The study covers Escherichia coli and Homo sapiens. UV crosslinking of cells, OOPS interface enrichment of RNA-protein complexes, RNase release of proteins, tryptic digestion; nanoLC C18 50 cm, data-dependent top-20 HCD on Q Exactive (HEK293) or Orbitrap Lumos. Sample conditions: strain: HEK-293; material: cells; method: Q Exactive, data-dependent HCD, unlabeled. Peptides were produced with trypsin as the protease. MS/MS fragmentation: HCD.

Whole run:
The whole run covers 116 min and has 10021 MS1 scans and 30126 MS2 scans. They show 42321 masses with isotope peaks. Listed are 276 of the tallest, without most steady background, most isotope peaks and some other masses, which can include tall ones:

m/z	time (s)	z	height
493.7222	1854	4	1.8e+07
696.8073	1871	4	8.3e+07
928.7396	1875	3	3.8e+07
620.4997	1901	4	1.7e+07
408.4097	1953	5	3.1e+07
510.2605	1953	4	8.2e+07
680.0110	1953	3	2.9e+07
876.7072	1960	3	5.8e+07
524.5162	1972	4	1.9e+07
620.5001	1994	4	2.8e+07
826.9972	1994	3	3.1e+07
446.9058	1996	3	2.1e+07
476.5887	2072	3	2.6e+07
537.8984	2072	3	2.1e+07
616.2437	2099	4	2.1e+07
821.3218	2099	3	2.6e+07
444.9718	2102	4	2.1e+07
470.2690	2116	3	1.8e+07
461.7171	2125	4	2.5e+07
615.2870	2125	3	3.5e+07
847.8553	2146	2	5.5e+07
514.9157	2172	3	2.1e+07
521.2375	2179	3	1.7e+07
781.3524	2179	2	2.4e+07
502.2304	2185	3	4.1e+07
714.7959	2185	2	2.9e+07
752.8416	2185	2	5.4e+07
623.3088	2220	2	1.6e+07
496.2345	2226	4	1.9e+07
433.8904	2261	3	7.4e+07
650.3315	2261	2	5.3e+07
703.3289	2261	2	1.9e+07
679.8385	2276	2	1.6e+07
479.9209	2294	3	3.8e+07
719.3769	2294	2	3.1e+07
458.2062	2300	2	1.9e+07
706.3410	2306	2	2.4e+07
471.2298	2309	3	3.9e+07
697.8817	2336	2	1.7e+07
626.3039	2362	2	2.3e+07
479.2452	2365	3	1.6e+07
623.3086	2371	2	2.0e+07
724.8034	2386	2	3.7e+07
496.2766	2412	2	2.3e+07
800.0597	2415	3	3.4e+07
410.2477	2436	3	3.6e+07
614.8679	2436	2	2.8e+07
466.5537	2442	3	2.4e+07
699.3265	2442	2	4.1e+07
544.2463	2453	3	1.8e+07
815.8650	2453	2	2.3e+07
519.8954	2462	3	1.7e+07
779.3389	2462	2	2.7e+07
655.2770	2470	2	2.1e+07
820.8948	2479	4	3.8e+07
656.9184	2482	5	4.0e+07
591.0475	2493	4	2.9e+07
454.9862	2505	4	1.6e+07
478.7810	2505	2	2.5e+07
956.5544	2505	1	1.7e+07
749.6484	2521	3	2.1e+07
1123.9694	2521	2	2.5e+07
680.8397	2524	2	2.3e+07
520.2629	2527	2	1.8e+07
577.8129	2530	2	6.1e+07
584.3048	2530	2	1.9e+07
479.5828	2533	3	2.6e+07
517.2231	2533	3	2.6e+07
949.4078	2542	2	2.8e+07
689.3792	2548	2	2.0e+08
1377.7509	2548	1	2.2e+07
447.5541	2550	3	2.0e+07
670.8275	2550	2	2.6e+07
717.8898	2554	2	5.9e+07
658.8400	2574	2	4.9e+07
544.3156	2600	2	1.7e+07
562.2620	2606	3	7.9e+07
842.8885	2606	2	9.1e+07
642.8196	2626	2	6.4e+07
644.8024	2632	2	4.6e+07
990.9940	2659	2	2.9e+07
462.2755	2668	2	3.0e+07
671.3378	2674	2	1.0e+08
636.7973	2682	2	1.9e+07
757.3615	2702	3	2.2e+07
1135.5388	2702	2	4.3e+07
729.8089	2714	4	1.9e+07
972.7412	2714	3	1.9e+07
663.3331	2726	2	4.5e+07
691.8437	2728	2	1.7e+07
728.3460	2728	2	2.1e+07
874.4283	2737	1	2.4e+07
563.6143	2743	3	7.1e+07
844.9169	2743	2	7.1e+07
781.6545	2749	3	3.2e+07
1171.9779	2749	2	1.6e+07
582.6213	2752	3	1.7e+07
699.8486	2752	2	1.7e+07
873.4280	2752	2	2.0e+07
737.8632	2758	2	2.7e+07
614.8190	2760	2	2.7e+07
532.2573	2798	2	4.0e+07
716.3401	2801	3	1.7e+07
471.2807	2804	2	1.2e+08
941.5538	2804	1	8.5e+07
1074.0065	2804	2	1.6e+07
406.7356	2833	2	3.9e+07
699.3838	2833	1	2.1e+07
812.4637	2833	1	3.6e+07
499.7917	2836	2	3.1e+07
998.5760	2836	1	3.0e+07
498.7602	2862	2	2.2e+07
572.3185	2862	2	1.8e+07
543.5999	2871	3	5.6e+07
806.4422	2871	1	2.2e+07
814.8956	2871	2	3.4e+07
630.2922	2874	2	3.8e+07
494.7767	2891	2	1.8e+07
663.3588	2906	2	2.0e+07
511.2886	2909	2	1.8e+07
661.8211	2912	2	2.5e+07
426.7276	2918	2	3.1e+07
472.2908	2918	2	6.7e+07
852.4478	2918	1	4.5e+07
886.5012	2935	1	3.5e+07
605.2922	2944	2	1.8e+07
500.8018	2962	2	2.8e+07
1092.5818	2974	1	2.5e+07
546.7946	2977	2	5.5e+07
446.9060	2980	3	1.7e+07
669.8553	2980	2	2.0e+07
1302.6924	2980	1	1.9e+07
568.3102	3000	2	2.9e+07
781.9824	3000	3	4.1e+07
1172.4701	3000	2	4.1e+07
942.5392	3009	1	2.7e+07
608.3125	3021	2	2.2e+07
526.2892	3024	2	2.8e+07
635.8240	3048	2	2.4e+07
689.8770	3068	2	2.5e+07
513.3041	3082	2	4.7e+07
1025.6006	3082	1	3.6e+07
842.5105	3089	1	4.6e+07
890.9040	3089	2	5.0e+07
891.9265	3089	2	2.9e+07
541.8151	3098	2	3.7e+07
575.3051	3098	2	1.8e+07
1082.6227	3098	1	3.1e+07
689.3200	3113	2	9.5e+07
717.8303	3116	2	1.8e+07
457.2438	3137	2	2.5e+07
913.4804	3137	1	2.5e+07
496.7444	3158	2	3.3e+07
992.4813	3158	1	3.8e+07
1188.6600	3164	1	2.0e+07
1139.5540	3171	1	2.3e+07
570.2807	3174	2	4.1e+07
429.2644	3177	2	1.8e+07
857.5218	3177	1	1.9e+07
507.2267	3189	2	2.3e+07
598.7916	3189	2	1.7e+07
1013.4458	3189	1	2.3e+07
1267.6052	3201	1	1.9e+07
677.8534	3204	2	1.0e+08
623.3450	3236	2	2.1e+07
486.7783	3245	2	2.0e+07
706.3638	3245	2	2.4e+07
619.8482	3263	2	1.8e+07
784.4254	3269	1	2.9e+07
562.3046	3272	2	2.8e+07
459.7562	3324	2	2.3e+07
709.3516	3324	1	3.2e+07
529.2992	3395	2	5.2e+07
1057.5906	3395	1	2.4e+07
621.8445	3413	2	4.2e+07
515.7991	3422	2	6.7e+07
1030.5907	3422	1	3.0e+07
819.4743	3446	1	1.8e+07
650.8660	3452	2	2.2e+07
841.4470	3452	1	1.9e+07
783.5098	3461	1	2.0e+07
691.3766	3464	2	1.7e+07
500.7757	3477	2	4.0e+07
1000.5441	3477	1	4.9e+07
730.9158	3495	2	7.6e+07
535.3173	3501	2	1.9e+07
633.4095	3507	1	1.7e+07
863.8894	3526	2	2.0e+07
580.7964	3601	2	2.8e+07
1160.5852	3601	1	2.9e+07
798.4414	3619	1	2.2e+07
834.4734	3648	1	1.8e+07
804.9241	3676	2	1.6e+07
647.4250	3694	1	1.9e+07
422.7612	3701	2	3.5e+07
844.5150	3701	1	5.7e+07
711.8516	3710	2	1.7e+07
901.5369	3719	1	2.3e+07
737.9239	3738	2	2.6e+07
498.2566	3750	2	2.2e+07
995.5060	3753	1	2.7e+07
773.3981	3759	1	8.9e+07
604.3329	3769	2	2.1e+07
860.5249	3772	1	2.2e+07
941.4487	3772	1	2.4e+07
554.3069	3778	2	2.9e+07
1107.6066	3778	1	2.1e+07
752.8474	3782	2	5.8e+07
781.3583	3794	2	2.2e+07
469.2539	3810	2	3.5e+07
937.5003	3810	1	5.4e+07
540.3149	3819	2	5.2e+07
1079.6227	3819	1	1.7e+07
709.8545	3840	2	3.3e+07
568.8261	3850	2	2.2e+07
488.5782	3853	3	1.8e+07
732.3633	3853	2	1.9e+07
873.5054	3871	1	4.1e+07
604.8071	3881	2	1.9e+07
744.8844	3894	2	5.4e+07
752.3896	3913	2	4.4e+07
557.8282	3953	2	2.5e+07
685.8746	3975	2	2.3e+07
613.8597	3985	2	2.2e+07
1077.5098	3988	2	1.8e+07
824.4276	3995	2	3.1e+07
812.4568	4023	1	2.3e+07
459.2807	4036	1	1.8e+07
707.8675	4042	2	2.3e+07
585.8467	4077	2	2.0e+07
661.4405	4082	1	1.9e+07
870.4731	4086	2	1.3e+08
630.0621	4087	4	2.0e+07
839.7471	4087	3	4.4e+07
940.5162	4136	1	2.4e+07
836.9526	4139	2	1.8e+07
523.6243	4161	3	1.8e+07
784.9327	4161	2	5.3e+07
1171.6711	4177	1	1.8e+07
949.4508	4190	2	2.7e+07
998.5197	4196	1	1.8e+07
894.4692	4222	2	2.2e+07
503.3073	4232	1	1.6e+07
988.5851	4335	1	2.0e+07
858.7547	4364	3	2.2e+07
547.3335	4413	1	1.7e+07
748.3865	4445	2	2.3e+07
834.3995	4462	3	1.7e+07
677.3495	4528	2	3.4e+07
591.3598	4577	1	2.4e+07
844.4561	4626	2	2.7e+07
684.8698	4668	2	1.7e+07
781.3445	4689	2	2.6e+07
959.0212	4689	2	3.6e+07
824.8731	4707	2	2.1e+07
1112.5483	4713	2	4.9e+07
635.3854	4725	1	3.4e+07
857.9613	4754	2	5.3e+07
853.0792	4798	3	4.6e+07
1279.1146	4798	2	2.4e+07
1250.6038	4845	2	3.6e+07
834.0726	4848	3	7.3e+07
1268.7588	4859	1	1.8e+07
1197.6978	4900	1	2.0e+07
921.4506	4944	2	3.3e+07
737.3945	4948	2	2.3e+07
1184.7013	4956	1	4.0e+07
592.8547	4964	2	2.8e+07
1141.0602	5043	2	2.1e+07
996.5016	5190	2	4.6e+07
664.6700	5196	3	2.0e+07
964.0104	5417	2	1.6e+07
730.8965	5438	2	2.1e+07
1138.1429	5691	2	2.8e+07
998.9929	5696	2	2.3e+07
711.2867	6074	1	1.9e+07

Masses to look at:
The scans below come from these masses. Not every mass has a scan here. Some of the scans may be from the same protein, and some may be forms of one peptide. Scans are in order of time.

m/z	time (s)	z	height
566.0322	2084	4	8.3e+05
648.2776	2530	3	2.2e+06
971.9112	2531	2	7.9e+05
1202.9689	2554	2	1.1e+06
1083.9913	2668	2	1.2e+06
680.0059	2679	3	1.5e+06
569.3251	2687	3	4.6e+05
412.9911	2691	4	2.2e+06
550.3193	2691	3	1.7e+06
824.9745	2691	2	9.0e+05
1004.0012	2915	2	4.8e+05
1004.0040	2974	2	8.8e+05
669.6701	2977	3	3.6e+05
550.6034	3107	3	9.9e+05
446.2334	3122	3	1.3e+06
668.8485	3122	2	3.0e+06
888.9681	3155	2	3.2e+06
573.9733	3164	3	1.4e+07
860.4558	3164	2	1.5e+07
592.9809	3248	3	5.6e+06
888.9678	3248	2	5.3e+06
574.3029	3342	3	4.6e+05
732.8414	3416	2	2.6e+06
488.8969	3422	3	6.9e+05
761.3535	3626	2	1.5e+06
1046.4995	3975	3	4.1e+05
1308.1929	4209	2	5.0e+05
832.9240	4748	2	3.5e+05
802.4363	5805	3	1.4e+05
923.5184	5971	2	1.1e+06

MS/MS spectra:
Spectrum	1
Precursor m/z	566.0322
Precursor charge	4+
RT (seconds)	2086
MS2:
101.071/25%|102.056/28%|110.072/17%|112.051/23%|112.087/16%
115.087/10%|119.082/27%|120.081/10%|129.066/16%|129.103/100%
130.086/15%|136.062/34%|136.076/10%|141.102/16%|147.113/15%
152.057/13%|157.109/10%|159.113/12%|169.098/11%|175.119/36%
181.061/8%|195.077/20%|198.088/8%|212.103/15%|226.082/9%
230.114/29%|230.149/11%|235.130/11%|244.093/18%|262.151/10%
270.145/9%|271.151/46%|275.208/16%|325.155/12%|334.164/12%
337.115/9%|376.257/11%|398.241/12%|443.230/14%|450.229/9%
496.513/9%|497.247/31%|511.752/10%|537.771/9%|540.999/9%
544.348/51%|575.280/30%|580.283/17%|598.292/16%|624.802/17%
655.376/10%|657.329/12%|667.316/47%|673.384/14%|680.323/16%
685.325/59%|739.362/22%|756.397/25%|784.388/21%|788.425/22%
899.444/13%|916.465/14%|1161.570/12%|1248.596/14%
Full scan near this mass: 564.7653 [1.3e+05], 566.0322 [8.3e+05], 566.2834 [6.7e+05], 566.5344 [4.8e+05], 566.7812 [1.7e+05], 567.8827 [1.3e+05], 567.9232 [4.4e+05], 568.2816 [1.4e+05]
Rank 1: RNPETSVTQSSSAQDEPATKK
Reliability: 99%
Protein: Pre-mRNA-splicing factor CWC22 homolog (CWC22, Q9HCG8, Homo sapiens)
Peaks accounted for:
101.07,Q immonium
102.06,E immonium
112.09,R-NH3 immonium
129.10,y1-H2O
130.09,y1-NH3
141.10,internal-PA-CO
147.11,y1
169.10,internal-PA
212.10,internal-NP
230.11,internal-TQ
230.15,internal-TK
244.09,internal-QD
270.15,internal-PAT
271.15,b2
275.21,y2
334.16,b6-H2O²⁺
376.26,y3
398.24,internal-PATK
443.23,b8²⁺
450.23,y8-NH3²⁺
497.25,b4
537.77,y10²⁺
544.35,y5
580.28,b5-H2O
598.29,b5
624.80,y12²⁺
655.38,y6-H2O
657.33,a6
667.32,b6-H2O
673.38,y6
680.32,y13-NH3²⁺
685.33,b6
739.36,y14²⁺
756.40,a7
784.39,b7
788.43,y7
899.44,y8-NH3
916.47,y8
1161.57,y11
1248.60,y12

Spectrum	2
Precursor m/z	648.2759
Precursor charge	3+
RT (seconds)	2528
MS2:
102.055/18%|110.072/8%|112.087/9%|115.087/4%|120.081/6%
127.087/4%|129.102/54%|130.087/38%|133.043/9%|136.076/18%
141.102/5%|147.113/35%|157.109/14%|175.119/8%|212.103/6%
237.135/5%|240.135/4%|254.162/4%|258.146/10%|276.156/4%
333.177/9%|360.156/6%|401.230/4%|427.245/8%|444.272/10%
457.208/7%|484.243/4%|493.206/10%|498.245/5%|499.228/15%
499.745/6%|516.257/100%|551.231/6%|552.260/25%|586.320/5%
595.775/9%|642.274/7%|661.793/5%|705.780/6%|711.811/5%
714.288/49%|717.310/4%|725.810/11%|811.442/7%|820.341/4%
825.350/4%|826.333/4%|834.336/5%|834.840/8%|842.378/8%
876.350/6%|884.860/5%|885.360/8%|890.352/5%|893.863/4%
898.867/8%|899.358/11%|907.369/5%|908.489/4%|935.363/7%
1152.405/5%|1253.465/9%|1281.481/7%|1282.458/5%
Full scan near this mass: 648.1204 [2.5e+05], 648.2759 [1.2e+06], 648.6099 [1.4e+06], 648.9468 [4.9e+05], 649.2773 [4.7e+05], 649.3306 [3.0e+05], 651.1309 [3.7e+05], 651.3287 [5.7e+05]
Rank 1: RPFDPNDRC(+57.02)YEC(+57.02)GEK
Reliability: 99%
Protein: Serine/arginine-rich splicing factor 7 (SRSF7, Q16629, Homo sapiens)
Peaks accounted for:
102.06,E immonium
112.09,R-NH3 immonium
120.08,F immonium
129.10,y1-H2O
130.09,y1-NH3
133.04,C(cam) immonium
136.08,Y immonium
147.11,y1
212.10,internal-PN
237.14,b2-NH3
254.16,b2
258.15,y2-H2O
276.16,y2
333.18,y3
360.16,internal-PFD
401.23,b3
457.21,internal-PFDP
493.21,y4
498.25,b4-H2O
499.23,b4-NH3
499.75,b8²⁺
516.26,b4
551.23,y8²⁺
642.27,precursor-H2O³⁺
705.78,y11-NH3²⁺
714.29,y11²⁺
725.81,b11²⁺
825.35,b7-NH3
834.34,b13²⁺
834.84,b13²⁺ isotope
842.38,b7
884.86,y14-H2O²⁺
885.36,y14-NH3²⁺
890.35,b14-NH3²⁺
893.86,y14²⁺
898.87,b14²⁺

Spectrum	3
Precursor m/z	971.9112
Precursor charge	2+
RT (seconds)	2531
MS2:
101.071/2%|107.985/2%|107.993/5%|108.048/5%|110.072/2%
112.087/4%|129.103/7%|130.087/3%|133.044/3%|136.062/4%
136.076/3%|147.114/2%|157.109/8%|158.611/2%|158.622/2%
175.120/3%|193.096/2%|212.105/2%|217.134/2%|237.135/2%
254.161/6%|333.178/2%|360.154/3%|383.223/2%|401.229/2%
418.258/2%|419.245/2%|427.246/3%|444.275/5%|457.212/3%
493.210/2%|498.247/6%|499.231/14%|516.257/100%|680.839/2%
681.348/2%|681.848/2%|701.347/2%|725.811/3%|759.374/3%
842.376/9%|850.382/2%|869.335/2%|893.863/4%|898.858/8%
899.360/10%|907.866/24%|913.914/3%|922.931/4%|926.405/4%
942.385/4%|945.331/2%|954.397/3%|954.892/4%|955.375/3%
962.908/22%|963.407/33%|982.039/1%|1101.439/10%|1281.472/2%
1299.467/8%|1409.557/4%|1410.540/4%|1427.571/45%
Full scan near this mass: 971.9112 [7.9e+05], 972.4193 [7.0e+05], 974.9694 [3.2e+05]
Same neutral mass as scan 2, at another charge and at about the same time. Shared peaks include scan 2's b4, b7, b11²⁺, b14²⁺, y1, y3, y4 and y14²⁺.
Rank 1: RPFDPNDRC(+57.02)YEC(+57.02)GEK
Reliability: 99%
Protein: Serine/arginine-rich splicing factor 7 (SRSF7, Q16629, Homo sapiens)
Peaks accounted for:
112.09,R-NH3 immonium
129.10,y1-H2O
130.09,y1-NH3
133.04,C(cam) immonium
136.08,Y immonium
147.11,y1
212.11,internal-PN
237.14,b2-NH3
254.16,b2
333.18,y3
360.15,internal-PFD
383.22,b3-H2O
401.23,b3
493.21,y4
498.25,b4-H2O
499.23,b4-NH3
516.26,b4
725.81,b11²⁺
842.38,b7
893.86,y14²⁺
898.86,b14²⁺
899.36,b14²⁺ isotope
945.33,y7
962.91,precursor-H2O²⁺
963.41,precursor-NH3²⁺
1101.44,y8
1409.56,y11-H2O
1410.54,y11-NH3
1427.57,y11

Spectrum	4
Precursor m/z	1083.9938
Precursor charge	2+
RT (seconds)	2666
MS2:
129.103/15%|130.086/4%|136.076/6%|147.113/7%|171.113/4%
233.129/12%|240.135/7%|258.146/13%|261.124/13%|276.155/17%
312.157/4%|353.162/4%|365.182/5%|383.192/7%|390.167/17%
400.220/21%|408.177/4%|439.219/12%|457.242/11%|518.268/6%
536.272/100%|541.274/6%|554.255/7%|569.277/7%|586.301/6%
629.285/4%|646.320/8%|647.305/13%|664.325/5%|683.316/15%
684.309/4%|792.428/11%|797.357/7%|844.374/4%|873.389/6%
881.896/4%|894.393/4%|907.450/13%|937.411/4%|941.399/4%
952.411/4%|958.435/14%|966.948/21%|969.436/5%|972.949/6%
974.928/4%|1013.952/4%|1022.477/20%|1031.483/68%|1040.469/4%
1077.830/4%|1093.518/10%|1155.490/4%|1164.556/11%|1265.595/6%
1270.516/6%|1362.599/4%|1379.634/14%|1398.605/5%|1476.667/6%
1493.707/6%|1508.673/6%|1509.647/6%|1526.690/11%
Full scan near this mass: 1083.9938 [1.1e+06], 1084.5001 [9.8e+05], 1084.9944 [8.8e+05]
Rank 1: (+57.02)-LGEMWNNTAADDKQPYEK
Reliability: 50%
Alternative assignments: LGE(+57.02)MWNNTAADDKQPYEK (prob. 10%); LGEM(+57.02)WNNTAADDKQPYEK (prob. 10%); none of these (prob. 30%)
Localization is not certain.
Protein: High mobility group protein B1 (HMGB1, P09429, Homo sapiens), if the peptide is right
Fragments explained for the leading candidate:
129.10,y1-H2O
130.09,y1-NH3
136.08,Y immonium
147.11,y1
171.11,b1
233.13,internal-PY-CO
258.15,y2-H2O
261.12,internal-PY
276.16,y2
390.17,internal-PYE
439.22,y3
518.27,y4-H2O
536.27,y4
646.32,y5-H2O
647.31,y5-NH3
664.33,y5
792.43,y6
907.45,y7
937.41,b16-H2O²⁺
1022.48,y8
1093.52,y9
1164.56,y10
1265.60,y11
1362.60,y12-NH3
1379.63,y12
1476.67,y13-NH3
1493.71,y13

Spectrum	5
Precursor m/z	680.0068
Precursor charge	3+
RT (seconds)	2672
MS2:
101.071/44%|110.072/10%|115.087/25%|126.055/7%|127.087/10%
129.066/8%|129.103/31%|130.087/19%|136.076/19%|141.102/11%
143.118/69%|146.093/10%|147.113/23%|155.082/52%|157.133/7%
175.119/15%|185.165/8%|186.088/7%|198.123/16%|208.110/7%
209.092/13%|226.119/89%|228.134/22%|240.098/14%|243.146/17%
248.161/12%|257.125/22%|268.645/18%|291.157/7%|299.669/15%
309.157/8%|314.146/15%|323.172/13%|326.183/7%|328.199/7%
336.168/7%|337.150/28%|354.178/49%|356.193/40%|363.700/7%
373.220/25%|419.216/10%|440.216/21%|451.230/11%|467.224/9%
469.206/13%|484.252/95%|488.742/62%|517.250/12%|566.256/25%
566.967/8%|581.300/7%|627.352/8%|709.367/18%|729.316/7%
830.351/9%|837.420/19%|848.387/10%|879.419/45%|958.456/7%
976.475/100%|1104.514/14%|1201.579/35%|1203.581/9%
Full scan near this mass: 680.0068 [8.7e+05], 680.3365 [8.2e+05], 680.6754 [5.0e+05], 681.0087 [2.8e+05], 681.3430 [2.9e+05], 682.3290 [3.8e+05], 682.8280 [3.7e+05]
Rank 1: (+57.02)-IGQQPQQPGAPPQQDYTK
Reliability: 70%
Alternative assignments: none of these (prob. 30%)
Protein: Far upstream element-binding protein 2 (KHSRP, Q92945, Homo sapiens), if the peptide is right
Peaks accounted for:
101.07,Q immonium
127.09,internal-PG-CO
129.07,internal-GA
129.10,y1-H2O
130.09,y1-NH3
136.08,Y immonium
143.12,a1
147.11,y1
155.08,internal-PG
186.09,internal-GQ
198.12,internal-QP-CO
226.12,internal-QP
228.13,b2
248.16,y2
257.13,internal-QQ
314.15,internal-GQQ
323.17,internal-PPQ
328.20,a3
354.18,internal-QQP
356.19,b3
440.22,y7²⁺
451.23,internal-PQQP
467.22,b4-NH3
469.21,internal-PQQD
484.25,b4
488.74,y8²⁺
566.26,internal-PPQQD
581.30,b5
709.37,b6
729.32,internal-PPQQDY
837.42,b7
879.42,y7
958.46,y8-H2O
976.48,y8
1201.58,y11

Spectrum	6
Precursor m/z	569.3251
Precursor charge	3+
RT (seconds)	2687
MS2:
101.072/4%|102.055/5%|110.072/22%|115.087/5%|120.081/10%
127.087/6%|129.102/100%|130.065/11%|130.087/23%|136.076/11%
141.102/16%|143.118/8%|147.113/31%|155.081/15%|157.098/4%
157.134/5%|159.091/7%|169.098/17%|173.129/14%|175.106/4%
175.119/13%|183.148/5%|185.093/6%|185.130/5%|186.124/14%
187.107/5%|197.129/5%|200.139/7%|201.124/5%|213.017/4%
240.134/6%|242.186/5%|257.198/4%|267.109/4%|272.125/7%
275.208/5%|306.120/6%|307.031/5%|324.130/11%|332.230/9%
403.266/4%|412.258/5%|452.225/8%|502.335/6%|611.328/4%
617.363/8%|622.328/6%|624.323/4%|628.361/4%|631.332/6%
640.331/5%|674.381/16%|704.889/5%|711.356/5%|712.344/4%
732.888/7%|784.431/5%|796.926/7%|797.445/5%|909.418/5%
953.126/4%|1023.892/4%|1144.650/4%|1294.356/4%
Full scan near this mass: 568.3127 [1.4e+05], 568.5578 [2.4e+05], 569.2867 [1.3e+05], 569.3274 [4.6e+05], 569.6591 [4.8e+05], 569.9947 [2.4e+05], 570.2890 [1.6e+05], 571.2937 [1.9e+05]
Rank 1: IKGEHPGLSIGDVAK(+57.02)K
Reliability: 30%
Alternative assignments: IKGEH(+57.02)PGLSIGDVAKK (prob. 5%); none of these (prob. 65%)
Localization is not certain.
Protein: High mobility group protein B1 (HMGB1, P09429, Homo sapiens) (or a close relative), if the peptide is right
Fragments explained for the leading candidate:
102.06,E immonium
110.07,H immonium
129.10,y1-H2O
130.09,y1-NH3
141.10,b3-H2O²⁺
147.11,y1
242.19,b2
272.13,internal-GDV
306.12,internal-GEH-H2O
324.13,internal-GEH
332.23,y2
403.27,y3
452.23,internal-KGEH
502.34,y4
617.36,y5
674.38,y6
732.89,y14²⁺
796.93,y15²⁺

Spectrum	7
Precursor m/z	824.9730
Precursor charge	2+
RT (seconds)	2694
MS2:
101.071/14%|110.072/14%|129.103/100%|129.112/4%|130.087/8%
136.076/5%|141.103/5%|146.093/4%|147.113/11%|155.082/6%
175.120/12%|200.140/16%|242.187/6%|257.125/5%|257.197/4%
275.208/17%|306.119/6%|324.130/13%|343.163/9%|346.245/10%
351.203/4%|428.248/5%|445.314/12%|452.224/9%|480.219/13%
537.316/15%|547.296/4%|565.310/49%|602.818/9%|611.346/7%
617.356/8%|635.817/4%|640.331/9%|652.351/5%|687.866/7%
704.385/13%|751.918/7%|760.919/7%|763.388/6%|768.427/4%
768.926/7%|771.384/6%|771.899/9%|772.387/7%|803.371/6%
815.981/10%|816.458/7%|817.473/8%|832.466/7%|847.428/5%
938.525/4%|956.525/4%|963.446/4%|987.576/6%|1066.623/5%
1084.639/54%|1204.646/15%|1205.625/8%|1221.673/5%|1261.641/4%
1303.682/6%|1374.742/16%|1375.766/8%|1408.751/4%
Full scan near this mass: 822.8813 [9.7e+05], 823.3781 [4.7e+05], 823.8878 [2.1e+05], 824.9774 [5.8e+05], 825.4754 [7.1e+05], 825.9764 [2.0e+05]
Rank 1: IKGEHPGLSIGDVAKK
Reliability: 99%
Protein: High mobility group protein B1 (HMGB1, P09429, Homo sapiens) (or a close relative)
Peaks accounted for:
110.07,H immonium
129.10,y1-H2O
130.09,y1-NH3
147.11,y1
155.08,internal-PG
200.14,internal-AK
242.19,b2
257.20,y2-H2O
275.21,y2
306.12,internal-GEH-H2O
324.13,internal-GEH
343.16,internal-GDVA
346.25,y3
428.25,b4
445.31,y4
452.22,internal-KGEH
537.32,a5
547.30,b5-H2O
565.31,b5
602.82,b12²⁺
611.35,y12²⁺
617.36,y6
652.35,b13²⁺
687.87,b14²⁺
704.39,y14²⁺
751.92,b15²⁺
768.43,y15²⁺
768.93,y15²⁺ isotope
815.98,precursor-H2O²⁺
816.46,precursor-NH3²⁺
817.47,y8
832.47,b8
987.58,y10
1066.62,y11-H2O
1084.64,y11
1204.65,b12
1221.67,y12
1303.68,b13
1374.74,b14

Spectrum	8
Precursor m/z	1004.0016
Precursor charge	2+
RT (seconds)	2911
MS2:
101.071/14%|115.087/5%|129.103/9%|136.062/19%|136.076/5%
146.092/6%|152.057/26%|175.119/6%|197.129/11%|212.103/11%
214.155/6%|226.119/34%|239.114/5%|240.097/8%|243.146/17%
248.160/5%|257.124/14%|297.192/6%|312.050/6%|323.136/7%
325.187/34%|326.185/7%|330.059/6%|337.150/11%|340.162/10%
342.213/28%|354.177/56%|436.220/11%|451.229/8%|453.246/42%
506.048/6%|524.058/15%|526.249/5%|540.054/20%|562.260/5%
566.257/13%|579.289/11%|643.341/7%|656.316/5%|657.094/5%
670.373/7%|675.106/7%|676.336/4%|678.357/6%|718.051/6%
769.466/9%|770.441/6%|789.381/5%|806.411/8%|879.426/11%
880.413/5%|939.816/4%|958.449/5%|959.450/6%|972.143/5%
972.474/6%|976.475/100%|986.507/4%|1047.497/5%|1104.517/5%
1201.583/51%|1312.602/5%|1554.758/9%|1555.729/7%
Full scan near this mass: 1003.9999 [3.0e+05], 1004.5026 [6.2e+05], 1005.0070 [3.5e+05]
Rank 1: (+26.02)-IGQQPQQPGAPPQQDYTK
Reliability: 85%
Alternative assignments: none of these (prob. 15%)
Protein: Far upstream element-binding protein 2 (KHSRP, Q92945, Homo sapiens)
Peaks accounted for:
101.07,Q immonium
129.10,y1-H2O
136.08,Y immonium
197.13,b2
226.12,internal-QP
248.16,y2
257.12,internal-QQ
297.19,a3
325.19,b3
354.18,internal-QQP
436.22,b4-NH3
451.23,internal-PQQP
453.25,b4
526.25,y4
566.26,internal-PPQQD
579.29,internal-PQQPGA
656.32,y12-H2O²⁺
678.36,b6
789.38,b7-NH3
806.41,b7
879.43,y7
958.45,y8-H2O
959.45,y8-NH3
976.48,y8
1047.50,y9
1104.52,y10
1201.58,y11
1312.60,y12-NH3
1554.76,y14

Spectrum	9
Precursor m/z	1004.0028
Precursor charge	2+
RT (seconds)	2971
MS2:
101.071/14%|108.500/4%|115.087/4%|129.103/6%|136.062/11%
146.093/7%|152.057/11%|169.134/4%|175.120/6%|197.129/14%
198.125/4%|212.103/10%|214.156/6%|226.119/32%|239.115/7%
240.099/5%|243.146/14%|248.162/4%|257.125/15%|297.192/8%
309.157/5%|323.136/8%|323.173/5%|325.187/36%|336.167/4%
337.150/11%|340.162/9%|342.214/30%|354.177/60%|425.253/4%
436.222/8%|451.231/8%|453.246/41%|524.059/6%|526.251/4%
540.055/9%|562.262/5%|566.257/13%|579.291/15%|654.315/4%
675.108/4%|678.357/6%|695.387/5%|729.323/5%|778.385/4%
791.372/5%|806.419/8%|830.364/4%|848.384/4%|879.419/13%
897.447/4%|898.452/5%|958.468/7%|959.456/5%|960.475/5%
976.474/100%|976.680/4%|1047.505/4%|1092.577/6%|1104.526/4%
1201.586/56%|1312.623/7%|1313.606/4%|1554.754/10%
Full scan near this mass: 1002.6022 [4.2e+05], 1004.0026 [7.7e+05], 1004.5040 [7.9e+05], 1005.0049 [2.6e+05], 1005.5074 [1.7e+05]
Same precursor as scan 8. Recurring here: scan 8's y2, y4, y7, y8, y9, y10, y11 and y14.
Rank 1: (+26.02)-IGQQPQQPGAPPQQDYTK
Reliability: 90%
Protein: Far upstream element-binding protein 2 (KHSRP, Q92945, Homo sapiens)
Peaks accounted for:
101.07,Q immonium
129.10,y1-H2O
169.13,a2
197.13,b2
198.13,internal-QP-CO
226.12,internal-QP
248.16,y2
257.13,internal-QQ
297.19,a3
323.17,internal-PPQ
325.19,b3
354.18,internal-QQP
425.25,a4
436.22,b4-NH3
451.23,internal-PQQP
453.25,b4
526.25,y4
566.26,internal-PPQQD
579.29,internal-PQQPGA
654.32,y5
678.36,b6
729.32,internal-PPQQDY
806.42,b7
879.42,y7
958.47,y8-H2O
959.46,y8-NH3
976.47,y8
1047.51,y9
1104.53,y10
1201.59,y11
1312.62,y12-NH3
1554.75,y14

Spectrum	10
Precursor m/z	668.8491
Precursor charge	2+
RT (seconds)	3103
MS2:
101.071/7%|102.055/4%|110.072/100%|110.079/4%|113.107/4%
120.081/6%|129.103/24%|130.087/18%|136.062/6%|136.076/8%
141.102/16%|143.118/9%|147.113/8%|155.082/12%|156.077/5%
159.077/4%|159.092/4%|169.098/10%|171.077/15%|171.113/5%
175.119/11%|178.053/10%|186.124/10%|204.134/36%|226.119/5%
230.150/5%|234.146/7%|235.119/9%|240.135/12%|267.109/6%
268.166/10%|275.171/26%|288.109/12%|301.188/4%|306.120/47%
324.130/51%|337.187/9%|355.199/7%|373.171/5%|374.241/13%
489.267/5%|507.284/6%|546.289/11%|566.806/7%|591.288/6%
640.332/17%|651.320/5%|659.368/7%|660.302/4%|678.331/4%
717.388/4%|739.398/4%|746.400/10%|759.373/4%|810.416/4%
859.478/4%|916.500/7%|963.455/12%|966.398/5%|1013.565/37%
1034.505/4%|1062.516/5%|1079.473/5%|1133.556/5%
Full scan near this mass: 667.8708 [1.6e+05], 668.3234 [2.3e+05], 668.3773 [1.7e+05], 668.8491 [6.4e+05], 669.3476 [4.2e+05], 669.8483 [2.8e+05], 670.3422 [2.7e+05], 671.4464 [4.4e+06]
Rank 1: no confident match

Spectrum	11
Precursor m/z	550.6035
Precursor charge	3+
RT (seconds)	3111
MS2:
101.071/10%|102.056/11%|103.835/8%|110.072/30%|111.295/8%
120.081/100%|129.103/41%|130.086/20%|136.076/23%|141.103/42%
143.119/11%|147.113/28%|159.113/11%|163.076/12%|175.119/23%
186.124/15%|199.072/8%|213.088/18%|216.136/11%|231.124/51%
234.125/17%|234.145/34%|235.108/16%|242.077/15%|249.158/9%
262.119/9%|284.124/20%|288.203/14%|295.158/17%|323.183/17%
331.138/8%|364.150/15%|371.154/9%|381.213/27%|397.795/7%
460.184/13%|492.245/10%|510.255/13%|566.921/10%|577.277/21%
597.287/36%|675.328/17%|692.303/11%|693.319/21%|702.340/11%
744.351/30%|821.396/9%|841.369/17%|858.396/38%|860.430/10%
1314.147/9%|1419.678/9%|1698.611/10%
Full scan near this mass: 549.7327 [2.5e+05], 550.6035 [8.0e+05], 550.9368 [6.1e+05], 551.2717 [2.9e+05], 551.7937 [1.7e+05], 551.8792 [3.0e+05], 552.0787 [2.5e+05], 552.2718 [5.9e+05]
Rank 1: (+57.02)-KHPDASVNFSEFSK
Reliability: 75%
Alternative assignments: K(+57.02)HPDASVNFSEFSK (prob. 10%); none of these (prob. 15%)
Localization is not certain.
Protein: High mobility group protein B1 (HMGB1, P09429, Homo sapiens)
Fragments explained for the leading candidate:
102.06,E immonium
110.07,H immonium
120.08,F immonium
129.10,y1-H2O
130.09,y1-NH3
147.11,y1
186.12,b1
213.09,internal-PD
216.14,y2-H2O
234.13,internal-NF-CO
234.15,y2
235.11,internal-FS
262.12,internal-NF
284.12,internal-PDA
323.18,b2
364.15,internal-FSE
371.15,internal-PDAS
381.21,y3
492.25,y4-H2O
510.26,y4
597.29,y5
675.33,b6-H2O
744.35,y6
841.37,y7-NH3
858.40,y7

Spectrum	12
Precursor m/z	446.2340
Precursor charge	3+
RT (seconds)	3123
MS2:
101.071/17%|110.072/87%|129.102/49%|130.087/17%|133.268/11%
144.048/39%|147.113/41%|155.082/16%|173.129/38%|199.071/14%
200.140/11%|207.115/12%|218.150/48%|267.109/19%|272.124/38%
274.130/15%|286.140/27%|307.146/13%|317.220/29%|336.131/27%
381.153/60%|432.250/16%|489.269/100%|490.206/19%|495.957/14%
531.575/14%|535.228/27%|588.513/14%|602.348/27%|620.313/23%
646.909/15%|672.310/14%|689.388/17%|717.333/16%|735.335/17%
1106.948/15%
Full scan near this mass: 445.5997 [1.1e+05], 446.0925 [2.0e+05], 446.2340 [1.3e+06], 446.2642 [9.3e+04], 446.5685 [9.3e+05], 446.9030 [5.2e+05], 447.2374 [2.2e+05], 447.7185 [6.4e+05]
Rank 1: (+57.02)-GEHPGLSIGDVAK
Reliability: 60%
Alternative assignments: GEH(+57.02)PGLSIGDVAK (prob. 10%); none of these (prob. 30%)
Localization is not certain.
Protein: High mobility group protein B1 (HMGB1, P09429, Homo sapiens) (or a close relative), if the peptide is right
Fragments explained for the leading candidate:
110.07,H immonium
129.10,y1-H2O
130.09,y1-NH3
147.11,y1
155.08,internal-PG
200.14,y2-H2O
218.15,y2
267.11,internal-EH
272.12,internal-GDV
286.14,internal-IGD
317.22,y3
381.15,b3
432.25,y4
489.27,y5
535.23,b5
602.35,y6
689.39,y7
717.33,b7-H2O

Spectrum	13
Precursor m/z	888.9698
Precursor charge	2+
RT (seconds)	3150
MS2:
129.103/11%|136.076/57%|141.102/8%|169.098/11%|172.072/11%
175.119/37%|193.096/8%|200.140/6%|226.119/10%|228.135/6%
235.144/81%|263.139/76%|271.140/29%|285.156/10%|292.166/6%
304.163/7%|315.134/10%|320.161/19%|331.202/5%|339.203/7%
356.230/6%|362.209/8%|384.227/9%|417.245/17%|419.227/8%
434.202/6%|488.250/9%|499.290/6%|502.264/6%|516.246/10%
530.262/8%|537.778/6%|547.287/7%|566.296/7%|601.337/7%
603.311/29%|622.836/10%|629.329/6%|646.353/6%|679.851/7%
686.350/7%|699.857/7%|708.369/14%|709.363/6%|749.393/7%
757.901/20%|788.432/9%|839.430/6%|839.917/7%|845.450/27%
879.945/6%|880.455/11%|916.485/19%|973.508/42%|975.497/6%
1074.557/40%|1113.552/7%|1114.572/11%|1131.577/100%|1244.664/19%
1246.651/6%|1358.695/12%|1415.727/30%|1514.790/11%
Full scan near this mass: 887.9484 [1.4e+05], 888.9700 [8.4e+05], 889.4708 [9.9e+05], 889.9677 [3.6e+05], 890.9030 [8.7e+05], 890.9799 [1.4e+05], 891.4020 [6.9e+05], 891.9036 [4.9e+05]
Rank 1: VYVGNLGTGAGK(+57.02)GELER
Reliability: 70%
Alternative assignments: none of these (prob. 30%)
Protein: Serine/arginine-rich splicing factor 7 (SRSF7, Q16629, Homo sapiens), if the peptide is right
Peaks accounted for:
136.08,Y immonium
172.07,internal-GN
175.12,y1
200.14,internal-NL-CO
228.14,internal-NL
235.14,a2
263.14,b2
271.14,internal-VGN
285.16,internal-GNL
304.16,y2
320.16,internal-YVG
362.21,b3
384.23,internal-VGNL
417.25,y3
419.23,b4
434.20,internal-YVGN
516.25,b5-NH3
537.78,y10²⁺
566.30,y11²⁺
603.31,y5
622.84,y12²⁺
629.33,b6-NH3
646.35,b6
679.85,y13²⁺
686.35,b7-NH3
699.86,y14-NH3²⁺
708.37,y14²⁺
749.39,y15-NH3²⁺
757.90,y15²⁺
788.43,y6
839.43,y16²⁺
845.45,y7
879.95,precursor-H2O²⁺
880.46,precursor-NH3²⁺
916.49,y8
973.51,y9
1074.56,y10
1113.55,y11-H2O
1131.58,y11
1244.66,y12
1358.70,y13
1415.73,y14
1514.79,y15

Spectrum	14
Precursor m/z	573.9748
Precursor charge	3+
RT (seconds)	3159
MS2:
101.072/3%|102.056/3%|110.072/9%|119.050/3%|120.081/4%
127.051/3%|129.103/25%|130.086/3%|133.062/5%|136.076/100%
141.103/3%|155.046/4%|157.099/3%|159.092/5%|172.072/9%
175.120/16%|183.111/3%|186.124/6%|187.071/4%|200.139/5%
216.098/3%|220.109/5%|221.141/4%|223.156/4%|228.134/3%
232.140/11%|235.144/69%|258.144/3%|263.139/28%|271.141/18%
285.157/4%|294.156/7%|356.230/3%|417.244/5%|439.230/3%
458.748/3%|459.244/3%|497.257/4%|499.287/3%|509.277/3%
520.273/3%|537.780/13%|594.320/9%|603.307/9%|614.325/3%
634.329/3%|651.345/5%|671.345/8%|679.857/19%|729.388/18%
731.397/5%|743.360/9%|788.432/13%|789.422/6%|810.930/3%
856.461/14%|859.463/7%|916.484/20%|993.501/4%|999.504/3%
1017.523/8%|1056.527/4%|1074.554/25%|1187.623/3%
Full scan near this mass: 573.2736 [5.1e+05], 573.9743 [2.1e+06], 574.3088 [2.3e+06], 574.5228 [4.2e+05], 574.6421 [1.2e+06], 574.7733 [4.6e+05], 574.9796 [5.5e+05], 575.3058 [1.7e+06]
Rank 1: VYVGNLGTGAGKGELER
Reliability: 99%
Protein: Serine/arginine-rich splicing factor 7 (SRSF7, Q16629, Homo sapiens)
Peaks accounted for:
102.06,E immonium
129.10,internal-VG-CO
136.08,Y immonium
157.10,internal-VG
172.07,internal-GN
175.12,y1
186.12,internal-GK
187.07,internal-GE
200.14,internal-NL-CO
216.10,internal-GTG
228.13,internal-NL
235.14,a2
263.14,b2
271.14,internal-VGN
285.16,internal-GNL
417.24,y3
458.75,y9²⁺
509.28,y10²⁺
537.78,y11²⁺
594.32,y12²⁺
603.31,y5
651.35,y13²⁺
671.35,y14-NH3²⁺
679.86,y14²⁺
729.39,y15²⁺
731.40,y6
788.43,y7
810.93,y16²⁺
859.46,y8
916.48,y9
999.50,y10-H2O
1017.52,y10
1056.53,y11-H2O
1074.55,y11
1187.62,y12

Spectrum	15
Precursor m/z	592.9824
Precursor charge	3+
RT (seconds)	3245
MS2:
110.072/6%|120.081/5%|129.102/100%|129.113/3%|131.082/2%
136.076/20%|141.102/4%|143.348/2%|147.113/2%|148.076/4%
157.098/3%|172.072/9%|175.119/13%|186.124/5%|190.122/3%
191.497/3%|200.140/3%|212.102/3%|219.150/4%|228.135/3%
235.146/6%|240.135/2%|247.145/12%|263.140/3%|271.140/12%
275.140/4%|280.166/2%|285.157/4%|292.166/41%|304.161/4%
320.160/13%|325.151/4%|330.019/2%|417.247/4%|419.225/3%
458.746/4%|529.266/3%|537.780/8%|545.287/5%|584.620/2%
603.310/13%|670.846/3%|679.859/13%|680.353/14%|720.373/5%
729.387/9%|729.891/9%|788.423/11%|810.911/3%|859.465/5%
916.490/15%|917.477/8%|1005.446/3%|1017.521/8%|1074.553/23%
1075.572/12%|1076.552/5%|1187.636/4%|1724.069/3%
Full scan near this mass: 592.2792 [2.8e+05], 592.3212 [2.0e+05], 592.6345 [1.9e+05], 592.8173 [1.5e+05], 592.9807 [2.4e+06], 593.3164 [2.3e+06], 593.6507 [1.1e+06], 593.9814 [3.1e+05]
Relative to scan 14, the neutral mass is about 57.02 Da heavier. Shared peaks include scan 14's y9, y9²⁺, y10, y11, y11²⁺, y12, y14²⁺ and y15²⁺. Shifted by that mass: that scan's b2 to 320.16.
Rank 1: (+57.02)-VYVGNLGTGAGKGELER
Reliability: 85%
Alternative assignments: none of these (prob. 15%)
Protein: Serine/arginine-rich splicing factor 7 (SRSF7, Q16629, Homo sapiens)
Peaks accounted for:
129.10,a1
129.11,R immonium
136.08,Y immonium
157.10,b1
172.07,internal-GN
175.12,y1
186.12,internal-GK
200.14,internal-NL-CO
228.14,internal-NL
235.15,internal-YV-CO
263.14,internal-YV
271.14,internal-VGN
285.16,internal-GNL
292.17,a2
304.16,y2
320.16,b2
417.25,y3
419.23,b3
458.75,y9²⁺
529.27,y4-NH3
537.78,y11²⁺
603.31,y5
670.85,y14-H2O²⁺
679.86,y14²⁺
720.37,y15-H2O²⁺
729.39,y15²⁺
729.89,y15²⁺ isotope
788.42,y7
810.91,y16²⁺
859.47,y8
916.49,y9
1017.52,y10
1074.55,y11
1187.64,y12

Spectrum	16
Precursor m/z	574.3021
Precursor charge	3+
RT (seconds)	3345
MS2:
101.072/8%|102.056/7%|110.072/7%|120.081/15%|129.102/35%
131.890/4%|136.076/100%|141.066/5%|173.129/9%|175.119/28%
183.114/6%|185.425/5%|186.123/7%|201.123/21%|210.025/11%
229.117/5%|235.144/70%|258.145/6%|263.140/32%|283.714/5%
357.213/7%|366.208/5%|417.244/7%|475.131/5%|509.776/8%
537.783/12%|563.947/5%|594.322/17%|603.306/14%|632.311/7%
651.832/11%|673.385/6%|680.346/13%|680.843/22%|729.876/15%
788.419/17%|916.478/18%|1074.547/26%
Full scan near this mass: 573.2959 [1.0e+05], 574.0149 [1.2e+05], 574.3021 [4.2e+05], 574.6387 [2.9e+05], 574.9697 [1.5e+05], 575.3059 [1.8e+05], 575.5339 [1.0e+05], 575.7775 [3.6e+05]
Against scan 14, the neutral mass is about 0.98 Da heavier. Shared peaks include that scan's y1, y3, y5, y7, y9, y11, y11²⁺ and y12²⁺. Moved by the same mass, divided by the ion's charge: that scan's y13²⁺ to 651.83, y14²⁺ to 680.35, y15²⁺ to 729.88.
Rank 1: VYVGN(+0.98)LGTGAGKGELER
Reliability: 98%
Protein: Serine/arginine-rich splicing factor 7 (SRSF7, Q16629, Homo sapiens)
Peaks accounted for:
102.06,E immonium
136.08,Y immonium
175.12,y1
186.12,internal-GK
201.12,internal-N(+0.98)L-CO
229.12,internal-N(+0.98)L
235.14,a2
263.14,b2
366.21,y6²⁺
417.24,y3
537.78,y11²⁺
594.32,y12²⁺
603.31,y5
651.83,y13²⁺
680.35,y14²⁺
680.84,y14²⁺ isotope
729.88,y15²⁺
788.42,y7
916.48,y9
1074.55,y11

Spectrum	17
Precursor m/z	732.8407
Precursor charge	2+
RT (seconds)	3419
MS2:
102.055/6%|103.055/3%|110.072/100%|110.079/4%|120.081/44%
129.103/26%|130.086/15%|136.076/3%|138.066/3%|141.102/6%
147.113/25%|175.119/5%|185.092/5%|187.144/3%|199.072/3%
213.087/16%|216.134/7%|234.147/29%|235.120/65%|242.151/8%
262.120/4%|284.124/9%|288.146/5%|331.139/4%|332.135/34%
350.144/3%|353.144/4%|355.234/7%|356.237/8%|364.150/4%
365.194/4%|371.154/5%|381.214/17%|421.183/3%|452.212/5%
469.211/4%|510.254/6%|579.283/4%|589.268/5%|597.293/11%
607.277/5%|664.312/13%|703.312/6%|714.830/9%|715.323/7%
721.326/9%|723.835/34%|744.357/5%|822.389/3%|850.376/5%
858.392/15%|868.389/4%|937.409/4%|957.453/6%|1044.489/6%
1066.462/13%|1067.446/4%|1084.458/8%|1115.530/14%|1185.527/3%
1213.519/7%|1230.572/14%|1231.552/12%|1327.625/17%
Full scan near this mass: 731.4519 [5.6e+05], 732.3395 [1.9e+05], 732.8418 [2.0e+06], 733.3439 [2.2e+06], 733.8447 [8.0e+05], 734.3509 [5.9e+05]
Rank 1: HPDASVNFSEFSK
Reliability: 99%
Protein: High mobility group protein B1 (HMGB1, P09429, Homo sapiens)
Peaks accounted for:
102.06,E immonium
110.07,H immonium
120.08,F immonium
129.10,y1-H2O
130.09,y1-NH3
147.11,y1
185.09,internal-PD-CO
213.09,internal-PD
216.13,y2-H2O
234.15,y2
235.12,b2
262.12,internal-NF
284.12,internal-PDA
332.14,b3-H2O
350.14,b3
364.15,internal-FSE
371.15,internal-PDAS
381.21,y3
421.18,b4
469.21,b9-H2O²⁺
510.25,y4
579.28,y5-H2O
589.27,b6-H2O
597.29,y5
607.28,b6
664.31,y12²⁺
703.31,b7-H2O
721.33,b7
723.84,precursor-H2O²⁺
744.36,y6
850.38,b8-H2O
858.39,y7
868.39,b8
937.41,b9-H2O
957.45,y8
1044.49,y9
1066.46,b10-H2O
1067.45,b10-NH3
1084.46,b10
1115.53,y10
1213.52,b11-H2O
1230.57,y11
1231.55,b11
1327.63,y12

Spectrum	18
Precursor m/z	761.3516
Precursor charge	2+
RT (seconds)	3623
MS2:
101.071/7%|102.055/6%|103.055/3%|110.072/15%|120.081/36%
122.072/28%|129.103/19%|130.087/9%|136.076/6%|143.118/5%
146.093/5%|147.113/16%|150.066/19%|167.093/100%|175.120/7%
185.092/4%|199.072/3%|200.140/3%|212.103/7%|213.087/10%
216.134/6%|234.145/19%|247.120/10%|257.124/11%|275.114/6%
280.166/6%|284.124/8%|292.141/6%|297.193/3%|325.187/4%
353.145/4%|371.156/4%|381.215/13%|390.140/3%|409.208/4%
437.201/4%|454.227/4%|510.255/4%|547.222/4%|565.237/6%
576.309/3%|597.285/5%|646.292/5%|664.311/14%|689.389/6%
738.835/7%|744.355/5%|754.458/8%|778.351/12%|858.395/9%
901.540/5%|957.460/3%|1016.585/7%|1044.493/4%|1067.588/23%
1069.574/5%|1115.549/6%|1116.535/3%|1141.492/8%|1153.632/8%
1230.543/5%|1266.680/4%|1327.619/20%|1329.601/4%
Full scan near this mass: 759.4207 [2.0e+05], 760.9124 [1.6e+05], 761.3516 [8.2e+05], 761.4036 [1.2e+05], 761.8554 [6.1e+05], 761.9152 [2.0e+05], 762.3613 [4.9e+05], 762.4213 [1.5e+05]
Relative to scan 17, the neutral mass is about 57.02 Da heavier. Recurring here: that scan's y4, y5, y6, y7, y8, y9, y10 and y12. Moved by the same mass: that scan's b2 to 292.14, b6 to 664.31, b7 to 778.35, b10 to 1141.49.
Rank 1: (+57.02)-HPDASVNFSEFSK
Reliability: 70%
Alternative assignments: H(+57.02)PDASVNFSEFSK (prob. 20%)
Localization is not certain.
Protein: High mobility group protein B1 (HMGB1, P09429, Homo sapiens)
Fragments explained for the leading candidate:
102.06,E immonium
110.07,H immonium
120.08,F immonium
129.10,y1-H2O
130.09,y1-NH3
147.11,y1
167.09,a1
185.09,internal-PD-CO
213.09,internal-PD
216.13,y2-H2O
234.15,y2
284.12,internal-PDA
292.14,b2
371.16,internal-PDAS
381.22,y3
510.26,y4
547.22,b5-H2O
565.24,b5
597.29,y5
646.29,b6-H2O
664.31,b6
744.36,y6
778.35,b7
858.40,y7
957.46,y8
1044.49,y9
1115.55,y10
1141.49,b10
1230.54,y11
1327.62,y12

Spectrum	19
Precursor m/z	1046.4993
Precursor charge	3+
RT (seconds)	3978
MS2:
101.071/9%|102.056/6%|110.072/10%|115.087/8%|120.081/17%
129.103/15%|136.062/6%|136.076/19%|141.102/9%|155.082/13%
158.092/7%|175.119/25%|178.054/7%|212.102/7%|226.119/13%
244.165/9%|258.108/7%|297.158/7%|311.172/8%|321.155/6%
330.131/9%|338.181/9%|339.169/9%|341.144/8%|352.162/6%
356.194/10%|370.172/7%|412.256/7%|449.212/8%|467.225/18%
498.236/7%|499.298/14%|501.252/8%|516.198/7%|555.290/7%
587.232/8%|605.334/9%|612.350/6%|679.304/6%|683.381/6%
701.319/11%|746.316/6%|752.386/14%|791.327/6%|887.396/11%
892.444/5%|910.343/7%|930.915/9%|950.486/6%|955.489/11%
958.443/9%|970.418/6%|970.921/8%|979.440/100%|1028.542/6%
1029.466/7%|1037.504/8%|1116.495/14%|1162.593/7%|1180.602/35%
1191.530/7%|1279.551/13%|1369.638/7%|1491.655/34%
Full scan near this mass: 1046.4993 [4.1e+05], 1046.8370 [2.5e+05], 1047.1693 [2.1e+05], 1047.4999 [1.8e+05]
Rank 1: (+57.02)-KQAQVATGGGPGAPPGSQPDYSAAWAEYYR
Reliability: 20%
Alternative assignments: K(+57.02)QAQVATGGGPGAPPGSQPDYSAAWAEYYR (prob. 10%); none of these (prob. 70%)
Localization is not certain.
Protein: Far upstream element-binding protein 2 (KHSRP, Q92945, Homo sapiens), if the peptide is right
Fragments explained for the leading candidate:
101.07,Q immonium
102.06,E immonium
136.08,Y immonium
155.08,internal-GP
158.09,y1-NH3
175.12,y1
212.10,internal-GGP
226.12,internal-QP
297.16,b2-NH3
321.16,y2-NH3
338.18,y2
341.14,internal-QPD
370.17,internal-PGSQ
467.23,internal-PPGSQ
501.25,y3
555.29,b12²⁺
612.35,b5
683.38,b6
701.32,y5
746.32,y12²⁺
887.40,y6
930.92,y16²⁺
955.49,b10
958.44,y7
970.42,y17-H2O²⁺
970.92,y17-NH3²⁺
979.44,y17²⁺
1029.47,y8
1116.50,y9
1162.59,b13-H2O
1180.60,b13
1279.55,y10
1491.66,y12

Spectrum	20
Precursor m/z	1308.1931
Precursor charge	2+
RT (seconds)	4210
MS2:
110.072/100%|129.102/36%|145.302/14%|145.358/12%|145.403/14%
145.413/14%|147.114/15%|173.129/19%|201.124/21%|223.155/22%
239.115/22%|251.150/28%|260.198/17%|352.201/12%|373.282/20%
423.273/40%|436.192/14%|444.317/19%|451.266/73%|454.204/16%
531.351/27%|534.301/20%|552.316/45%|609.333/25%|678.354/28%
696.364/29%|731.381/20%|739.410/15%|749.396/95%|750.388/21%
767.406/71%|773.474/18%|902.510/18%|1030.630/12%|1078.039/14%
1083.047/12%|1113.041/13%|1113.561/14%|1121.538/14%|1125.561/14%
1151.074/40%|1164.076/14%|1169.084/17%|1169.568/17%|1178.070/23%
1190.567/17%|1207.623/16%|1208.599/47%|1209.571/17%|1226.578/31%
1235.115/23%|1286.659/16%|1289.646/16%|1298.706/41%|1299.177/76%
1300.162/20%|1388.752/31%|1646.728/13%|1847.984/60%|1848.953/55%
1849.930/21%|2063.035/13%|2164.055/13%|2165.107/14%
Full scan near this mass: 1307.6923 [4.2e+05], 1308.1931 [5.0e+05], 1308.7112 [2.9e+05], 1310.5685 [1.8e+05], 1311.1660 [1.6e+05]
Rank 1: TVLHTGSAPSSSTPFNKEELSAILK at M+1
Reliability: 80%
Alternative assignments: TVLHTGSAPSSSTPFN(+0.98)KEELSAILK (prob. 20%)
Deamidation and a 13C precursor both add about 1 Da.
Protein: Chromodomain-helicase-DNA-binding protein 1 (CHD1, O14646, Homo sapiens)
Fragments explained for the leading candidate:
110.07,H immonium
129.10,y1-H2O
147.11,y1
173.13,a2
201.12,b2
223.16,internal-LH-CO
239.12,internal-HT
251.15,internal-LH
260.20,y2
373.28,y3
423.27,a4
444.32,y4
451.27,b4
531.35,y5
534.30,b5-H2O
552.32,b5
609.33,b6
678.35,b7-H2O
696.36,b7
739.41,a8
749.40,b8-H2O
767.41,b8
773.47,y7
902.51,y8
1030.63,y9
1113.04,b22-NH3²⁺
1121.54,b22²⁺
1125.56,b12
1151.07,y22²⁺
1169.08,b23-H2O²⁺
1169.57,b23-NH3²⁺
1207.62,y23²⁺
1208.60,b13-H2O
1226.58,b13
1298.71,precursor-H2O²⁺
1299.18,precursor-NH3²⁺
1388.75,y12
1847.98,y17
2063.04,y20

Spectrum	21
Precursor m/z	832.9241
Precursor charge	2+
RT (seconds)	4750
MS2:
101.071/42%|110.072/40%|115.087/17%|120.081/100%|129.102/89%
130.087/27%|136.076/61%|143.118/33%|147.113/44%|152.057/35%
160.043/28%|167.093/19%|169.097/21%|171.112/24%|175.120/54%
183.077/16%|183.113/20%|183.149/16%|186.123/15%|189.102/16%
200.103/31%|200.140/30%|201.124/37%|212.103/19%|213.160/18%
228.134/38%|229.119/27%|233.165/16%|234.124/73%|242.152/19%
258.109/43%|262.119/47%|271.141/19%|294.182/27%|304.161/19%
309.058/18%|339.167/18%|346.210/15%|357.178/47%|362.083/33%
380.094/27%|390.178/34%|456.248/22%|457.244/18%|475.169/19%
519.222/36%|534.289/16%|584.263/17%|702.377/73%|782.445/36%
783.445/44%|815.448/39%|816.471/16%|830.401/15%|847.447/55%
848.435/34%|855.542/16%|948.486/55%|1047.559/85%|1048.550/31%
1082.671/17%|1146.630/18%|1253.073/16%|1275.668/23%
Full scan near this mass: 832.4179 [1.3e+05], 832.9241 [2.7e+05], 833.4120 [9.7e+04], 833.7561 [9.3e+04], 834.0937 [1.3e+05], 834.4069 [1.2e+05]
Rank 1: (+57.02)-GFQEVVTPNIFNSR
Reliability: 65%
Alternative assignments: none of these (prob. 35%)
Protein: Threonine--tRNA ligase 1, cytoplasmic (TARS1, P26639, Homo sapiens), if the peptide is right
Peaks accounted for:
101.07,Q immonium
120.08,F immonium
175.12,y1
234.12,a2
262.12,b2
339.17,internal-QEV-H2O
357.18,internal-QEV
390.18,b3
456.25,internal-QEVV
519.22,b4
702.38,y12²⁺
847.45,y7
948.49,y8
1047.56,y9
1146.63,y10
1275.67,y11

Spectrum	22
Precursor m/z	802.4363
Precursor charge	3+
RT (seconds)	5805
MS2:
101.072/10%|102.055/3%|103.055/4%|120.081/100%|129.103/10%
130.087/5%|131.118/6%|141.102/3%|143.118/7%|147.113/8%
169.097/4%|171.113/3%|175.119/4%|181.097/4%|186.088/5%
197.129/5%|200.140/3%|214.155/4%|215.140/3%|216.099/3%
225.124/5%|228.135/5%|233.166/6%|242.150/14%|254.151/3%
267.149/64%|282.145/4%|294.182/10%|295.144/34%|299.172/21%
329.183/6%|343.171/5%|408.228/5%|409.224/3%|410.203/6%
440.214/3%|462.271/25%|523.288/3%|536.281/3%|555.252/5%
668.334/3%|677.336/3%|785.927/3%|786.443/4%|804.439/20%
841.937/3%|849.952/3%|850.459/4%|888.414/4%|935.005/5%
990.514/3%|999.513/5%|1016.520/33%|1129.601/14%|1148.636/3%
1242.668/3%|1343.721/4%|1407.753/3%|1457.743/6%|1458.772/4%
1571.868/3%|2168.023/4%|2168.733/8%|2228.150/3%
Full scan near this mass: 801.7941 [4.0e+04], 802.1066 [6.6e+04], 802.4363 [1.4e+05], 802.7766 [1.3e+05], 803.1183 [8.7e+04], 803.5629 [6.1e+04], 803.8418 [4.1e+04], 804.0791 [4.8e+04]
Rank 1: FFLQGIQLN(+0.98)TILPDARDPAFK
Reliability: 45%
Alternative assignments: FFLQGIQLNTILPDARDPAFK at M+1 (prob. 45%); FFLQGIQ(+0.98)LNTILPDARDPAFK (prob. 5%)
Protein: Lysosome-associated membrane glycoprotein 1 (LAMP1, P11279, Homo sapiens)
Fragments explained for the leading candidate:
101.07,Q immonium
120.08,F immonium
129.10,y1-H2O
130.09,y1-NH3
141.10,internal-PA-CO
143.12,internal-GI-CO
147.11,y1
169.10,internal-PA
171.11,internal-GI
186.09,internal-QG
197.13,internal-TI-H2O
214.16,internal-LQ-CO
215.14,internal-TI
242.15,internal-LQ
267.15,a2
294.18,y2
295.14,b2
299.17,internal-LQG
343.17,internal-DAR
408.23,b3
462.27,y4
536.28,b4
555.25,internal-PDARD
804.44,y7
841.94,y15-NH3²⁺
850.46,y15²⁺
1016.52,y9
1129.60,y10
1242.67,y11
1343.72,y12
1458.77,y13
1571.87,y14

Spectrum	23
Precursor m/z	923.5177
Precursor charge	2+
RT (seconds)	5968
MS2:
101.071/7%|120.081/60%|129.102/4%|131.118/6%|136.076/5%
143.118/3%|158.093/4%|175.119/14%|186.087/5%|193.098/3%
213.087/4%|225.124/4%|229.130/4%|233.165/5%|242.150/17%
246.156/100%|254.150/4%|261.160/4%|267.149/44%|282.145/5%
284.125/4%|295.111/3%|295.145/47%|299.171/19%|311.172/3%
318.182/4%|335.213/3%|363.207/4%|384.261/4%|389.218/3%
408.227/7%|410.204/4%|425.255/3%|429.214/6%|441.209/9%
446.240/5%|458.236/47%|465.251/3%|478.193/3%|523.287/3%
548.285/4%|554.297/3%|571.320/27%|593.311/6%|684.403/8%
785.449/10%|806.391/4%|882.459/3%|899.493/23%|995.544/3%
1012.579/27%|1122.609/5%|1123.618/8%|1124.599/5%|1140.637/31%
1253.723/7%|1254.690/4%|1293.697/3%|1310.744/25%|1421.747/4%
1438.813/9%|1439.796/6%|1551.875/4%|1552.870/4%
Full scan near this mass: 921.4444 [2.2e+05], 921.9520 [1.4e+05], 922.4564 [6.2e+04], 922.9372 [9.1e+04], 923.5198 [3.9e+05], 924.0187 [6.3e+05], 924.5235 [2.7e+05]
Rank 1: FFLQGIQLNTILPDAR
Reliability: 99%
Protein: Lysosome-associated membrane glycoprotein 1 (LAMP1, P11279, Homo sapiens)
Peaks accounted for:
101.07,Q immonium
120.08,F immonium
158.09,y1-NH3
175.12,y1
186.09,internal-QG
213.09,internal-PD
229.13,y2-NH3
233.17,internal-FL-CO
242.15,internal-LQ
246.16,y2
261.16,internal-FL
267.15,a2
284.13,internal-PDA
295.15,b2
299.17,internal-LQG
389.22,internal-FLQ
408.23,b3
441.21,y4-NH3
446.24,internal-FLQG
458.24,y4
554.30,y5-NH3
571.32,y5
593.31,b5
684.40,y6
785.45,y7
899.49,y8
995.54,y9-NH3
1012.58,y9
1123.62,y10-NH3
1140.64,y10
1253.72,y11
1310.74,y12
1438.81,y13
1551.88,y14
1552.87,y14 isotope

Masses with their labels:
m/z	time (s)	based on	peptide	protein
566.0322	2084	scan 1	RNPETSVTQSSSAQDEPATKK	CWC22
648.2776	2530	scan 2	RPFDPNDRC(+57.02)YEC(+57.02)GEK	SRSF7
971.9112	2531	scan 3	RPFDPNDRC(+57.02)YEC(+57.02)GEK	SRSF7
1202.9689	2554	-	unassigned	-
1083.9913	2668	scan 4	(+57.02)-LGEMWNNTAADDKQPYEK (only a guess)	HMGB1, if the peptide is right
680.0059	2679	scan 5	(+57.02)-IGQQPQQPGAPPQQDYTK (uncertain)	KHSRP, if the peptide is right
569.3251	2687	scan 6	IKGEHPGLSIGDVAK(+57.02)K (only a guess)	HMGB1 (or a close relative), if the peptide is right
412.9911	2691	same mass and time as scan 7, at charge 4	IKGEHPGLSIGDVAKK	HMGB1 (or a close relative)
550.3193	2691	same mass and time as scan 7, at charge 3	IKGEHPGLSIGDVAKK	HMGB1 (or a close relative)
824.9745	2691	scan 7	IKGEHPGLSIGDVAKK	HMGB1 (or a close relative)
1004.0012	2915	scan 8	(+26.02)-IGQQPQQPGAPPQQDYTK	KHSRP
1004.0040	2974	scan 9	(+26.02)-IGQQPQQPGAPPQQDYTK	KHSRP
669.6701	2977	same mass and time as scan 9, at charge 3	(+26.02)-IGQQPQQPGAPPQQDYTK	KHSRP
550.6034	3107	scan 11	(+57.02)-KHPDASVNFSEFSK (site uncertain)	HMGB1
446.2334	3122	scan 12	(+57.02)-GEHPGLSIGDVAK (uncertain)	HMGB1 (or a close relative), if the peptide is right
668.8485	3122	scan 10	unassigned	-
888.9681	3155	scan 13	VYVGNLGTGAGK(+57.02)GELER (uncertain)	SRSF7, if the peptide is right
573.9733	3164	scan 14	VYVGNLGTGAGKGELER	SRSF7
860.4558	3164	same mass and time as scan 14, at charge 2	VYVGNLGTGAGKGELER	SRSF7
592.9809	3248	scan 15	(+57.02)-VYVGNLGTGAGKGELER	SRSF7
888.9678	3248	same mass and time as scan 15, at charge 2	(+57.02)-VYVGNLGTGAGKGELER	SRSF7
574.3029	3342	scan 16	VYVGN(+0.98)LGTGAGKGELER	SRSF7
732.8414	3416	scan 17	HPDASVNFSEFSK	HMGB1
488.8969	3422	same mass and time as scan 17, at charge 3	HPDASVNFSEFSK	HMGB1
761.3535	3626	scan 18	(+57.02)-HPDASVNFSEFSK (site uncertain)	HMGB1
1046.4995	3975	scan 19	(+57.02)-KQAQVATGGGPGAPPGSQPDYSAAWAEYYR (only a guess)	KHSRP, if the peptide is right
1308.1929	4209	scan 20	TVLHTGSAPSSSTPFNKEELSAILK at M+1 (uncertain)	CHD1
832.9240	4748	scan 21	(+57.02)-GFQEVVTPNIFNSR (uncertain)	TARS1, if the peptide is right
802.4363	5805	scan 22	FFLQGIQLN(+0.98)TILPDARDPAFK (modification uncertain)	LAMP1
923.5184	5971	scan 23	FFLQGIQLNTILPDAR	LAMP1

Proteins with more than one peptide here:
- Scans 2, 3, 14, 15 and 16: 2 peptides of Serine/arginine-rich splicing factor 7 (SRSF7, Q16629, Homo sapiens). These scans cover residues 13-29 and 98-112 of its 238 residues. Scan 13 may belong here too.
- Scans 7, 11, 17 and 18: 3 peptides of High mobility group protein B1 (HMGB1, P09429, Homo sapiens). These scans cover residues 30-43 and 113-128 of its 215 residues. 1 of the peptides could also come from a close relative. Scans 4, 6 and 12 may belong here too.
- Scans 22 and 23: 2 peptides of Lysosome-associated membrane glycoprotein 1 (LAMP1, P11279, Homo sapiens). These scans cover residues 299-319 of its 417 residues.